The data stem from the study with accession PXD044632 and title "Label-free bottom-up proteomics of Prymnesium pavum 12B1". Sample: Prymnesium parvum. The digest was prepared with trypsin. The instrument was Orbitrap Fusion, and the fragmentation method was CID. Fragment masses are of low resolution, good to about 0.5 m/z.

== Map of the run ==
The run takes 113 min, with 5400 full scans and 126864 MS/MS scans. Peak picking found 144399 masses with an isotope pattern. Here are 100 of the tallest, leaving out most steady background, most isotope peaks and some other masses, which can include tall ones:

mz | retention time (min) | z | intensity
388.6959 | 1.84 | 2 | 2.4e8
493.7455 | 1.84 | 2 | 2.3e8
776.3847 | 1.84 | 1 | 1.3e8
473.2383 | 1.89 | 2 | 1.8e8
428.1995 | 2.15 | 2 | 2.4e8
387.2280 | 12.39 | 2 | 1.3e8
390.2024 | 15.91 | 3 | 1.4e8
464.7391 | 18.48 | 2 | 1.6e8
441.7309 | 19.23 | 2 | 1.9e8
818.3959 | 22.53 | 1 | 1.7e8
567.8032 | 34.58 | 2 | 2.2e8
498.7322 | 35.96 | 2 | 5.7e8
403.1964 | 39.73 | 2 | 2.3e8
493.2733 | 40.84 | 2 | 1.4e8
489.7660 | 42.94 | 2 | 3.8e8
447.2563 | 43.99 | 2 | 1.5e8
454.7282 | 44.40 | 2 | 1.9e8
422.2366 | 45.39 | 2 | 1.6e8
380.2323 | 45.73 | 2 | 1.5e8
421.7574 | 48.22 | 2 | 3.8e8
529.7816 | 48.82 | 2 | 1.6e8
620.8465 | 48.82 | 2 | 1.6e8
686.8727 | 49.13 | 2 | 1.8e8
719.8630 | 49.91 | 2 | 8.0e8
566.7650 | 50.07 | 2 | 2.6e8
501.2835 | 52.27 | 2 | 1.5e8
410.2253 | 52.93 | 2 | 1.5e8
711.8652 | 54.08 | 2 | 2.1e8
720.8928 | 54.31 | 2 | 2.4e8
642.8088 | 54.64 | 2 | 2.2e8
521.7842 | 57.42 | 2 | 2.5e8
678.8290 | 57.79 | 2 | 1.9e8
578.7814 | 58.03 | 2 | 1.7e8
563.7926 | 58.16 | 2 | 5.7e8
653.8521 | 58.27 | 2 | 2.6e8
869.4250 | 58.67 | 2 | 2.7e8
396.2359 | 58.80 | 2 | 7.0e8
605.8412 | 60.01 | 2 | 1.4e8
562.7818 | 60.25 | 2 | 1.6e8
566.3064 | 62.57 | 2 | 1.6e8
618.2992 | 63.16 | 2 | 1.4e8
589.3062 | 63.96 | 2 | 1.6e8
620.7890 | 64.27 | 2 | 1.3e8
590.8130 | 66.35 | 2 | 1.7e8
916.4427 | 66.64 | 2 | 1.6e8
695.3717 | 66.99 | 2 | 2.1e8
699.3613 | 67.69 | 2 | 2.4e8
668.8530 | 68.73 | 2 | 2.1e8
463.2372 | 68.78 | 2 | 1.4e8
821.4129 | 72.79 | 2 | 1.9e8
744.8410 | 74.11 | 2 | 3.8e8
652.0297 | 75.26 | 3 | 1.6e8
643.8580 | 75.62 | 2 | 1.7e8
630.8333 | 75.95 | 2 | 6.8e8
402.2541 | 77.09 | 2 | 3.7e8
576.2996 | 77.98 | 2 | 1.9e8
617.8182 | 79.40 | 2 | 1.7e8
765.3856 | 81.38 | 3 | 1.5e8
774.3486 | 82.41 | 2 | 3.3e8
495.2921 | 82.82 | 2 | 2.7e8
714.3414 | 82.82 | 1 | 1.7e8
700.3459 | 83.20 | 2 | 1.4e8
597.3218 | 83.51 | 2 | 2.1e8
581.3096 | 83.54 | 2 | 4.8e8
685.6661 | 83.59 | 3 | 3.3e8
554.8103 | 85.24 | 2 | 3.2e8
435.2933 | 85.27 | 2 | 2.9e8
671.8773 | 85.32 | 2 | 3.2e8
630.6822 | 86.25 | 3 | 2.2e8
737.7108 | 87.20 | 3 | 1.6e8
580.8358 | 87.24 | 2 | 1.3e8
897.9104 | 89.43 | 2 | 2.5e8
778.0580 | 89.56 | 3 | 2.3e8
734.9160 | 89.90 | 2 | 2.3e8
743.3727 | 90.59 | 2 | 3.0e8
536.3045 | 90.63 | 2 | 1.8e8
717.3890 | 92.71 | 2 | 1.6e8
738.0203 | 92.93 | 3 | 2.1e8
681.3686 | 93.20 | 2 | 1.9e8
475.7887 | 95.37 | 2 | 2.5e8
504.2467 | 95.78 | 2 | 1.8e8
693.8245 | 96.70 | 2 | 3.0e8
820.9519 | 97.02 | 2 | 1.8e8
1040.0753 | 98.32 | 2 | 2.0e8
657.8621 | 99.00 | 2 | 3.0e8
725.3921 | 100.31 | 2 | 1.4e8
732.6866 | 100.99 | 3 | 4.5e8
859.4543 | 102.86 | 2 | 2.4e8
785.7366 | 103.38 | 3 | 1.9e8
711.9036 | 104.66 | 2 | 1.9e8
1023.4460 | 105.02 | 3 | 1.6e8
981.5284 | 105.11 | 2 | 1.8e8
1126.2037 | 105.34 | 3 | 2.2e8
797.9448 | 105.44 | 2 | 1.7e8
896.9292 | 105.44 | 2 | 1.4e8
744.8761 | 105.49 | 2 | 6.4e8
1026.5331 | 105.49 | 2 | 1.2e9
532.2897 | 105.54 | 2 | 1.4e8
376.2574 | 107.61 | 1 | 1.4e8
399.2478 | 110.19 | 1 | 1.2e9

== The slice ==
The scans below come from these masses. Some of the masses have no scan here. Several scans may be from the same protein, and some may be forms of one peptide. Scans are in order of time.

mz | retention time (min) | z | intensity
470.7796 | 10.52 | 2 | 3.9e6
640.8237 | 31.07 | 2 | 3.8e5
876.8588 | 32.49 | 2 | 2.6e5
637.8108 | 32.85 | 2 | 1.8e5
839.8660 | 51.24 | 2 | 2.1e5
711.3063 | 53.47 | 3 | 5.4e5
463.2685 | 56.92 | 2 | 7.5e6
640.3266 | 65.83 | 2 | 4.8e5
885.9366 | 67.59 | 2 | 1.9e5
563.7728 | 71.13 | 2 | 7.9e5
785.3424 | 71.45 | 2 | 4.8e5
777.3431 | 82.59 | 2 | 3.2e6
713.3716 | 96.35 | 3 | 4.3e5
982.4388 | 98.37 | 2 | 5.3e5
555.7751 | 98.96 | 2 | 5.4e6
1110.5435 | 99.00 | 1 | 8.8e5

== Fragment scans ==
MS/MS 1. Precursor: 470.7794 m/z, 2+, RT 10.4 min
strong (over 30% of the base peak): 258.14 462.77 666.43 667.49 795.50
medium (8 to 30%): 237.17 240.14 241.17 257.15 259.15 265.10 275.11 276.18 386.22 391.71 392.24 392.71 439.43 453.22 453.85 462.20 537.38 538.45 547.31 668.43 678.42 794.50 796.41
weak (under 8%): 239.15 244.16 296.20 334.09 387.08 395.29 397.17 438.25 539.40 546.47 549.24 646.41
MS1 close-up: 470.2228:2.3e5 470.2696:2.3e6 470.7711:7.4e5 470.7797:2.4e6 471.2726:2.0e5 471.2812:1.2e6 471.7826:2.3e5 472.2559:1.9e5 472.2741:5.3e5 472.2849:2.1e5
Annotation: none made
Sequence: no confident match

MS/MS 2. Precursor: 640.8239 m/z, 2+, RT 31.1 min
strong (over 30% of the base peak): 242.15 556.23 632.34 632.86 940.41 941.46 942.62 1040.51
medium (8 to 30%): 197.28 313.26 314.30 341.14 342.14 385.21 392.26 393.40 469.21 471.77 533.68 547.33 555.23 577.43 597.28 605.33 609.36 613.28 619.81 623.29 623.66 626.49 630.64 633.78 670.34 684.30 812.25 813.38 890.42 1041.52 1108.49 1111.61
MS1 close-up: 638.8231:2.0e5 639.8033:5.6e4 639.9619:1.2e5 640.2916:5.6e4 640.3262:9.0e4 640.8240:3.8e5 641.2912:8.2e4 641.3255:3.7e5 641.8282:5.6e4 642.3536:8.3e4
Annotation: y4 at 392.26, y5 at 555.23, y6 at 684.30, y7 at 812.25, y8 at 940.41, y10++ at 556.23, b3 at 242.15, b4 at 341.14, b5 at 469.21, b6 at 597.28, a4 at 313.26
Sequence: VAAVQQEYSASK [99%]

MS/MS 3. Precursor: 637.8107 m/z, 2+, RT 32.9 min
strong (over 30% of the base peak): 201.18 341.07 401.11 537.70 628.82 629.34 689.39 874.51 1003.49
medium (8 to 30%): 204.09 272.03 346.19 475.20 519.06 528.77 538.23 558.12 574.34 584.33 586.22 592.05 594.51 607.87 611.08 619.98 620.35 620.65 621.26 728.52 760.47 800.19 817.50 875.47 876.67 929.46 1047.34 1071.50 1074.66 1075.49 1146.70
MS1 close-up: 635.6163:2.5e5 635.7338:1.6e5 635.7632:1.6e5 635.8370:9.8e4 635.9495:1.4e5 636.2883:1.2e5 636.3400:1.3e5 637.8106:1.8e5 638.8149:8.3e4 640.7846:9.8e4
Annotation: y2 at 204.09, y4 at 346.19, y5 at 475.20, y7 at 689.39, y8 at 760.47, y9 at 817.50, y10 at 874.51, y11 at 1003.49, y12 at 1074.66, y12++ at 537.70, b2 at 201.18, b3 at 272.03, b4 at 401.11, b7 at 586.22, b10 at 929.46, b12 at 1071.50, y12-H2O++ at 528.77, precursor-H2O++ at 628.82, y10 M+1 at 875.47
Sequence: AEAEGGATLEAAGK [99%]

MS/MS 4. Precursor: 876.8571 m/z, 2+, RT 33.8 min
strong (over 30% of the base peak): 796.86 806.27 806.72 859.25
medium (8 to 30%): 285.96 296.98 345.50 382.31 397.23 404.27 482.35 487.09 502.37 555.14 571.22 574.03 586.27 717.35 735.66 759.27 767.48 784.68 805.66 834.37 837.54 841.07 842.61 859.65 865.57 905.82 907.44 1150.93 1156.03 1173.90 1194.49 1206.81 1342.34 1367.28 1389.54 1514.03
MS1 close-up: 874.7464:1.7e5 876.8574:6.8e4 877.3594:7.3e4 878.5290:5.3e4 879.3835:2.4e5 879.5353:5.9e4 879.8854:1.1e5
Annotation: none made
Sequence: unknown

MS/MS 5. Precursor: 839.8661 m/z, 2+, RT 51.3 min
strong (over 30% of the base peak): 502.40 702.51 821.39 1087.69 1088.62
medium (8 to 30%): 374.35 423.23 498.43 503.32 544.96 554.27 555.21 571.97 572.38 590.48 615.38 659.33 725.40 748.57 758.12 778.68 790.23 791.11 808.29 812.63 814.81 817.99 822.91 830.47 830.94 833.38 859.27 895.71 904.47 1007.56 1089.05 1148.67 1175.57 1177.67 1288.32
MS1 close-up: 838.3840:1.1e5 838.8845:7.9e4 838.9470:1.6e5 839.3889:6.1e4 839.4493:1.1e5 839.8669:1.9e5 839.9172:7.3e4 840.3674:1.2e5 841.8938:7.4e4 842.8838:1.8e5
Annotation: y3 at 374.35, y4 at 502.40, y5 at 615.38, y6 at 702.51, y8 at 904.47, y10 at 1148.67, b11 at 1177.67, precursor-H2O++ at 830.94
Sequence: EASNEEDAMSLQAQR [99%]

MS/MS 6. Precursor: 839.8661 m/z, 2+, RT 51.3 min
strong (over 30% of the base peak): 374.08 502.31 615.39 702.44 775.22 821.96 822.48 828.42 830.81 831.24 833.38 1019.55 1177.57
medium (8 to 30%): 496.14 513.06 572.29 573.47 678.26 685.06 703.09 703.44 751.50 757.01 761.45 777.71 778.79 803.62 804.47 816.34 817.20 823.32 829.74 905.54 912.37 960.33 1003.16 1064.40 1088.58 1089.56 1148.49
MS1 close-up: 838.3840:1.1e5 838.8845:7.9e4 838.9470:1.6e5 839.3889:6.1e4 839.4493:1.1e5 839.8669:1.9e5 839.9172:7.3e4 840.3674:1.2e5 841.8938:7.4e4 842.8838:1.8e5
Same precursor as scan 5 and at about the same time. Recurring here: that scan's b11, y4, y5, y6 and y10.
Annotation: y4 at 502.31, y5 at 615.39, y6 at 702.44, y7 at 833.38, y9 at 1019.55, y10 at 1148.49, b7 at 775.22, b10 at 1064.40, b11 at 1177.57, b9-NH3 at 960.33, precursor-H2O++ at 830.81
Sequence: EASNEEDAMSLQAQR [99%]

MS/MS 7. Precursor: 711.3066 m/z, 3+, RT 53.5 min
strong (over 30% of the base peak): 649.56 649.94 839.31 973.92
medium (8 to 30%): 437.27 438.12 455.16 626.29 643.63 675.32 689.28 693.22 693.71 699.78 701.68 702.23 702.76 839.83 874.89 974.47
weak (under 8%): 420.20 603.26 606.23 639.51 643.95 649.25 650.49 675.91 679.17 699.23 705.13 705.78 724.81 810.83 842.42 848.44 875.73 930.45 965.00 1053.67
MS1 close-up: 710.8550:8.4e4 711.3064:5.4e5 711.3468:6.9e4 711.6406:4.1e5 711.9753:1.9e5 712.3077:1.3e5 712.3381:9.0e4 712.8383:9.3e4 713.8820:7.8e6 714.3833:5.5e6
Annotation: y12++ at 675.32, y13++ at 724.81, y15++ at 810.83, y16++ at 839.31, y17++ at 874.89, y19++ at 973.92, y19+++ at 649.56, b5 at 455.16, y7-NH3 at 842.42, y19-H2O++ at 965.00, b5-H2O at 437.27
Sequence: ANPTAGGDVNDGGFHGDNFNR [90%]

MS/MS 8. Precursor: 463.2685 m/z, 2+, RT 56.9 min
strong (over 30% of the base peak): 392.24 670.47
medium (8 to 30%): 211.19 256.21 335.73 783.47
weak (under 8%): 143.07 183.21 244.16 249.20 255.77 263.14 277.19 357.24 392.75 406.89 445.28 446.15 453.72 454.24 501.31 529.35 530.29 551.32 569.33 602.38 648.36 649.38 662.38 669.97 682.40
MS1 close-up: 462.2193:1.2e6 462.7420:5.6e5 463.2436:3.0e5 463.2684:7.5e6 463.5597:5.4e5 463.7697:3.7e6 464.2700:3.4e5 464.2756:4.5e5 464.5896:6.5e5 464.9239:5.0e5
Annotation: y2 at 244.16, y3 at 357.24, y6 at 670.47, y6++ at 335.73, y7 at 783.47, y7++ at 392.24, b2 at 143.07, b3 at 256.21, b6 at 569.33, b7 at 682.40, b6-H2O at 551.32
Sequence: AALPTDLPK [99%]

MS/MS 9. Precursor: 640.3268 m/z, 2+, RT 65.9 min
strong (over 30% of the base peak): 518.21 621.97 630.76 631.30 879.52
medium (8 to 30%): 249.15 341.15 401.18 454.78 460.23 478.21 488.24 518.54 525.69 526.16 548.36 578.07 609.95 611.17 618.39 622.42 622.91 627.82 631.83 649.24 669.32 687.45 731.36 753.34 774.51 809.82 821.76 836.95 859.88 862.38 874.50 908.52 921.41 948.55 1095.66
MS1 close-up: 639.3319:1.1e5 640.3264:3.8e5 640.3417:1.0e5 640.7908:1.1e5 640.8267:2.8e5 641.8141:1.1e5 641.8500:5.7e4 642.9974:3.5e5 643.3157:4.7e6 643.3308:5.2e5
Annotation: y6 at 649.24, y9 at 948.55, y10 at 1095.66, y10++ at 548.36, y7-NH3 at 731.36
Sequence: ALFAEVDTANTK [60%]; else ESAAFSGAVLAEK [20%]; else another sequence or form [20%]

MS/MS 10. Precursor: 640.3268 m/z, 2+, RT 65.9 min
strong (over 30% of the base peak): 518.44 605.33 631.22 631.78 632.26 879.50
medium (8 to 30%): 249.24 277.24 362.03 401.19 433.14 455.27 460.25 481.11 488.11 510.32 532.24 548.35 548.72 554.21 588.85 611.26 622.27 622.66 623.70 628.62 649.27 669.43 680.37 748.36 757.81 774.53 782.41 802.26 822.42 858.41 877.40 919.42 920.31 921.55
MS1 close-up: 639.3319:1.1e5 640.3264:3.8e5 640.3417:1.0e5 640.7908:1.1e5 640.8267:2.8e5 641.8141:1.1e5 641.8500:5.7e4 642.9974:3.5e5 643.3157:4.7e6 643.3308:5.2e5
Annotation: y4 at 433.14, y6 at 649.27, y7 at 748.36, y8 at 877.40, y10++ at 548.35, b5 at 532.24, precursor-H2O++ at 631.78
Sequence: ALFAEVDTANTK [99%]

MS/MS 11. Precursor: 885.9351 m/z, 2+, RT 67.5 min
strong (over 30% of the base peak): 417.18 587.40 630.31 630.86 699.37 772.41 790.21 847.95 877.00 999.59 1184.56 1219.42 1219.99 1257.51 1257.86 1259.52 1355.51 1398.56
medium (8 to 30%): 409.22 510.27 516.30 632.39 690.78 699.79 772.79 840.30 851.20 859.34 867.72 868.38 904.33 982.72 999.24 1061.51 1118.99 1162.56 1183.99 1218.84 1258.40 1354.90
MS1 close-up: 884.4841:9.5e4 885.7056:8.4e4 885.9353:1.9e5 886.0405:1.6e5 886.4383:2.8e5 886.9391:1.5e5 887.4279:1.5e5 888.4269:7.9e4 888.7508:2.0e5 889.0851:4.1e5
Annotation: y4 at 417.18, y5 at 516.30, y6 at 587.40, y10 at 999.59, b11 at 1184.56, b8-H2O at 868.38, y8 or b7 at 772.41, precursor-H2O++ at 877.00
Sequence: ANESEQLNLGQAVGNAR [90%]

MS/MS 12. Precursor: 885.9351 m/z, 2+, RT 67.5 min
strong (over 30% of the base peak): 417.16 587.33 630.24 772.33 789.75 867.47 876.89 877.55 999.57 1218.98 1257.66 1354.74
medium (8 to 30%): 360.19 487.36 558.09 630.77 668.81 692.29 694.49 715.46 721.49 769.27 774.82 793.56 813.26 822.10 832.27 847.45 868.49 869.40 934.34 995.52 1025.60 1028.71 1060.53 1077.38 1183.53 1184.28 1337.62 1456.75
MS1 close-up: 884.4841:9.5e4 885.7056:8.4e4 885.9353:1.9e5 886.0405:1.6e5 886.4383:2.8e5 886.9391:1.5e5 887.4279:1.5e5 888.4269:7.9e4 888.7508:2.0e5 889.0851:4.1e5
The same precursor as scan 11 and at about the same time. Recurring here: scan 11's y4, y6 and y10.
Annotation: y3 at 360.19, y4 at 417.16, y6 at 587.33, y7 at 715.46, y10 at 999.57, y14 at 1456.75, y15++ at 793.56, b13 at 1354.74, b13-NH3 at 1337.62, y8 or b7 at 772.33, precursor-H2O++ at 876.89
Sequence: ANESEQLNLGQAVGNAR [99%]

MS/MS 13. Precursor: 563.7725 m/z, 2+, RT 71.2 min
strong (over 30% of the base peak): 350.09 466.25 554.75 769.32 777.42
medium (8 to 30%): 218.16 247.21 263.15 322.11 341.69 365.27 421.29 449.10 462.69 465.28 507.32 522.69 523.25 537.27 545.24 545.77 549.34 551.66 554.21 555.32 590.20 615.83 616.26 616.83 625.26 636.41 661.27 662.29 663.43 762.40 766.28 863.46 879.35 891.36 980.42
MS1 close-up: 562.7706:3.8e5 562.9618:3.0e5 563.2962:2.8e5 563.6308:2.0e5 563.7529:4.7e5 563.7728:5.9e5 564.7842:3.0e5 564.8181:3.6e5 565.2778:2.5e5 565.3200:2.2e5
Annotation: y2 at 218.16, y3 at 365.27, y4 at 466.25, y5 at 537.27, y6 at 636.41, y9++ at 507.32, b5 at 590.20, b6 at 661.27, b7 at 762.40, b9 at 980.42, b8-H2O at 891.36, precursor-H2O++ at 554.75, b6 M+1 at 662.29
Sequence: (+42.01)-ATEM(+15.99)VATFAK [99%]

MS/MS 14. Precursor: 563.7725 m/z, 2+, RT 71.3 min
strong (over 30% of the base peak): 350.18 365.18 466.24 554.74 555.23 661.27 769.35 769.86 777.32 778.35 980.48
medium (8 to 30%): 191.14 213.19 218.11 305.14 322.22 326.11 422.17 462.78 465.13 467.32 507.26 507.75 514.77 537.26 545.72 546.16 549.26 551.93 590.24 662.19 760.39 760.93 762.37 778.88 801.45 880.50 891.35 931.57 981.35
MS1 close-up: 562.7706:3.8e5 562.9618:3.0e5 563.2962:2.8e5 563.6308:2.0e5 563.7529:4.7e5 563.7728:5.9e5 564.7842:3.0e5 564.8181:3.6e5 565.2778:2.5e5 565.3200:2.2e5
Same precursor as scan 13 and at about the same time. The peaks in common include scan 13's b6, b7, b9, y2, y3, y4, y5 and y9++.
Annotation: y2 at 218.11, y3 at 365.18, y4 at 466.24, y5 at 537.26, y9++ at 507.75, b5 at 590.24, b6 at 661.27, b7 at 762.37, b9 at 980.48, b3-H2O at 326.11, b8-H2O at 891.35, precursor-H2O++ at 555.23, y4 M+1 at 467.32, b6 M+1 at 662.19, b9 M+1 at 981.35
Sequence: (+42.01)-ATEM(+15.99)VATFAK [99%]

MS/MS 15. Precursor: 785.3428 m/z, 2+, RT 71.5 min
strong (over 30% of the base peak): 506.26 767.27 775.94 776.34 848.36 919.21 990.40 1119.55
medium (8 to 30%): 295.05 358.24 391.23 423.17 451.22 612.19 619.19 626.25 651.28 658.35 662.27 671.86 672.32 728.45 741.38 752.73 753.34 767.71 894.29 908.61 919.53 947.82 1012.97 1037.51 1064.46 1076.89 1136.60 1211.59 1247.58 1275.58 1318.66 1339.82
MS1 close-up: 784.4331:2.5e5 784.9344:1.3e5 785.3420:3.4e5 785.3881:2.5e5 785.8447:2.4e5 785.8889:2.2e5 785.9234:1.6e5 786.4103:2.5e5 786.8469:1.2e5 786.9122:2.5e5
Annotation: y3 at 391.23, y4 at 506.26, y5 at 619.19, y8 at 848.36, y9 at 919.21, y10 at 990.40, y11 at 1119.55, y13 at 1275.58, b2 at 295.05, b4 at 451.22, b6 at 651.28, b9 at 894.29, b11 at 1064.46, y6-H2O at 658.35, a4 at 423.17, precursor-H2O++ at 776.34
Sequence: M(+15.99)FGVEAAGDGLDTDR [99%]

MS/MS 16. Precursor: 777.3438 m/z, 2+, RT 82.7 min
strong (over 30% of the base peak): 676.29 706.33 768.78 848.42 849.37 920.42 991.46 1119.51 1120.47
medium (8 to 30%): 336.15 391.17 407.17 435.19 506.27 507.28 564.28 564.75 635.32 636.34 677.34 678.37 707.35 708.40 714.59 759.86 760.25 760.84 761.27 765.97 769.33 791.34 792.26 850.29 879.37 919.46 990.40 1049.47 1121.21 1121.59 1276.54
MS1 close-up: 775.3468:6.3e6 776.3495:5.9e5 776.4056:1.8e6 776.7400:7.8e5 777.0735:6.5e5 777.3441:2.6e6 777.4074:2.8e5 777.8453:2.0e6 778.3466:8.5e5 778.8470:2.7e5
Compared with scan 15, this peptide measures about 16.00 Da lighter. Shared peaks include that scan's y3, y4, y8, y9, y10 and y11. Shifted by that mass: scan 15's b4 to 435.19, b6 to 635.32.
Annotation: y3 at 391.17, y4 at 506.27, y6 at 676.29, y7 at 791.34, y8 at 848.42, y9 at 919.46, y10 at 990.40, y11 at 1119.51, b3 at 336.15, b4 at 435.19, b5 at 564.28, b6 at 635.32, b7 at 706.33, a4 at 407.17, precursor-H2O++ at 768.78
Sequence: MFGVEAAGDGLDTDR [99%]

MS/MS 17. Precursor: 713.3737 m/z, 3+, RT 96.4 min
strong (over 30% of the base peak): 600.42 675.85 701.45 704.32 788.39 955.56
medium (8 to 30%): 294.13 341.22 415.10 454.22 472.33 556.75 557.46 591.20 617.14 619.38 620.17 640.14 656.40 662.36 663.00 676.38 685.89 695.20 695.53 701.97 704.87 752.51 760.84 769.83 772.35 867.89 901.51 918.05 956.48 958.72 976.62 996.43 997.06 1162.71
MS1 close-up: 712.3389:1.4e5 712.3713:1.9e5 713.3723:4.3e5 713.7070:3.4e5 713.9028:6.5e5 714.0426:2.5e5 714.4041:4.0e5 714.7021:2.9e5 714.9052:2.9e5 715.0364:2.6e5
Annotation: y5 at 600.42, y6 at 701.45, y7 at 788.39, y8 at 901.51, y9 at 958.72, y11 at 1162.71, y15++ at 772.35, b9 at 976.62, b11++ at 591.20, b12++ at 619.38, b13++ at 675.85, b15++ at 769.83
Sequence: EHTDLPLAVGFGISTPEQVK [90%]

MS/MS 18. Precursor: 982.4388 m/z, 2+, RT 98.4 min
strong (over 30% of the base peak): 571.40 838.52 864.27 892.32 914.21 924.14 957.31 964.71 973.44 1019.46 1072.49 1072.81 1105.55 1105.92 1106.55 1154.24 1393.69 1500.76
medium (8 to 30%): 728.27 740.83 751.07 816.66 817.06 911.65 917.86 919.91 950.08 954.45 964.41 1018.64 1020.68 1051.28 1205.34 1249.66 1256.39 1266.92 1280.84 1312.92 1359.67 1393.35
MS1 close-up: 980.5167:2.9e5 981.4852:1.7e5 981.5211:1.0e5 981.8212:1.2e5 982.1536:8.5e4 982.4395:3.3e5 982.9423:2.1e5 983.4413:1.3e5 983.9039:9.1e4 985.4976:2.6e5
Annotation: y5 at 571.40, y9 at 1072.81, y13 at 1500.76, y13++ at 751.07, b9 at 892.32, b13 at 1393.69, precursor-H2O++ at 973.44
Sequence: GGGYEPESDPWAFPAVER [60%]; else another sequence or form [40%]

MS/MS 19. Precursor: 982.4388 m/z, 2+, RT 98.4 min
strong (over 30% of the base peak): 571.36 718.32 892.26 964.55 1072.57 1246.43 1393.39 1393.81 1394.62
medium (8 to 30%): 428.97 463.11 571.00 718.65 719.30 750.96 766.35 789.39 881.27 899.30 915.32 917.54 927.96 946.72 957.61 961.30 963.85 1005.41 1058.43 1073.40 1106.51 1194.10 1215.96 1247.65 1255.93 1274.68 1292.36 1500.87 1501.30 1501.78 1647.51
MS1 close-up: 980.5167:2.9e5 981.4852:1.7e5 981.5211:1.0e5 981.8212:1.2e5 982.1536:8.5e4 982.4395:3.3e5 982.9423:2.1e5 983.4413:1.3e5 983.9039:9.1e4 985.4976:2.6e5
Annotation: y5 at 571.36, y6 at 718.32, y7 at 789.39, y9 at 1072.57, y11 at 1274.68, y13 at 1500.87, y13++ at 750.96, b9 at 892.26, b12 at 1246.43, b13 at 1393.39, y8-H2O at 957.61, y9 M+1 at 1073.40
Sequence: GGGYEPESDPWAFPAVER [90%]

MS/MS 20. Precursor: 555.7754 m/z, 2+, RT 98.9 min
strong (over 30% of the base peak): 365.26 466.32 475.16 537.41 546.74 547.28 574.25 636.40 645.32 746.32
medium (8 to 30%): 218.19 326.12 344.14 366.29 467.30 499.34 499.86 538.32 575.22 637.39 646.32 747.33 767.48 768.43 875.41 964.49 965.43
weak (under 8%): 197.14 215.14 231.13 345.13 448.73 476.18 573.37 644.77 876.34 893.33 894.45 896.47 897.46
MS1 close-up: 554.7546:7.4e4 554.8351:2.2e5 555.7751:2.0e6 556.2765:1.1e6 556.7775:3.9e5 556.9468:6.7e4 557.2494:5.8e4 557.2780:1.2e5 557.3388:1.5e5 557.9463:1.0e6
Against scan 13, this peptide measures about 15.99 Da lighter. Shared peaks include scan 13's y2, y3, y4, y5 and y6. Shifted by that mass, divided by the ion's charge: that scan's b5 to 574.25, b6 to 645.32, b7 to 746.32, b9 to 964.49, y9++ to 499.34.
Annotation: y2 at 218.19, y3 at 365.26, y4 at 466.32, y5 at 537.41, y6 at 636.40, y7 at 767.48, y8 at 896.47, y8++ at 448.73, y9++ at 499.34, b2 at 215.14, b3 at 344.14, b4 at 475.16, b5 at 574.25, b6 at 645.32, b7 at 746.32, b8 at 893.33, b9 at 964.49, b2-H2O at 197.14, b3-H2O at 326.12, b8-H2O at 875.41, precursor-H2O++ at 546.74, y3 M+1 at 366.29, y4 M+1 at 467.30, b4 M+1 at 476.18, y5 M+1 at 538.32, b5 M+1 at 575.22, y6 M+1 at 637.39, b6 M+1 at 646.32, b7 M+1 at 747.33, y7 M+1 at 768.43, b8-H2O M+1 at 876.34, b8 M+1 at 894.45, y8 M+1 at 897.46, b9 M+1 at 965.43
Sequence: (+42.01)-ATEMVATFAK [99%]

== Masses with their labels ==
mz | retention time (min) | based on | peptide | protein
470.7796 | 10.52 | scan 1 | unassigned | -
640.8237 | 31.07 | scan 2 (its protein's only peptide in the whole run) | VAAVQQEYSASK | PX domain-containing protein (A0AB34IVE6) (rests on one peptide)
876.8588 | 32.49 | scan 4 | unassigned | -
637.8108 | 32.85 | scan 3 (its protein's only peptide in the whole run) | AEAEGGATLEAAGK | Uncharacterized protein (A0AB34K6V8) (rests on one peptide)
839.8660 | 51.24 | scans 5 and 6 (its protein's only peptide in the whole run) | EASNEEDAMSLQAQR | Cytidyltransferase-like domain-containing protein (A0AB34IH56) (rests on one peptide)
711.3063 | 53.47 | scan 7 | ANPTAGGDVNDGGFHGDNFNR | Pre-mRNA-splicing factor SLU7 (A0AB34J6M7)
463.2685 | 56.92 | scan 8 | AALPTDLPK | Tryptophan synthase (A0AB34J0V0)
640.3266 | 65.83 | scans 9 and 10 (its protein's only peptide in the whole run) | ALFAEVDTANTK | Serine/threonine-protein phosphatase (A0AB34IEN7) (rests on one peptide)
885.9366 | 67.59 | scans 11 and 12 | ANESEQLNLGQAVGNAR | Pre-mRNA-splicing factor SLU7 (A0AB34J6M7)
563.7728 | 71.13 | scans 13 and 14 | (+42.01)-ATEM(+15.99)VATFAK | Tryptophan synthase (A0AB34J0V0)
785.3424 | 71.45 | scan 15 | M(+15.99)FGVEAAGDGLDTDR | Tryptophan synthase (A0AB34J0V0)
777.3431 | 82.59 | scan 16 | MFGVEAAGDGLDTDR | Tryptophan synthase (A0AB34J0V0)
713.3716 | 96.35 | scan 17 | EHTDLPLAVGFGISTPEQVK | Tryptophan synthase (A0AB34J0V0)
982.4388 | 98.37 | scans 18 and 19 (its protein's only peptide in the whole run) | GGGYEPESDPWAFPAVER | Glycosyl transferase family 1 domain-containing protein (A0AB34IIF8) (rests on one peptide)
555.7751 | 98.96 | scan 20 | (+42.01)-ATEMVATFAK | Tryptophan synthase (A0AB34J0V0)
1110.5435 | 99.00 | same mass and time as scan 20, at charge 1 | (+42.01)-ATEMVATFAK | Tryptophan synthase (A0AB34J0V0)

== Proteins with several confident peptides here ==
- Scans 7, 11 and 12: 2 peptides of Pre-mRNA-splicing factor SLU7 (AB1Y20_005474, A0AB34J6M7). These scans cover residues 238-254 and 298-318 of its 570 residues.
- Scans 8, 13, 14, 15, 16, 17 and 20: 4 peptides of Tryptophan synthase (AB1Y20_005804, A0AB34J0V0). These scans cover residues 2-11, 190-198, 205-224 and 551-565 of its 701 residues.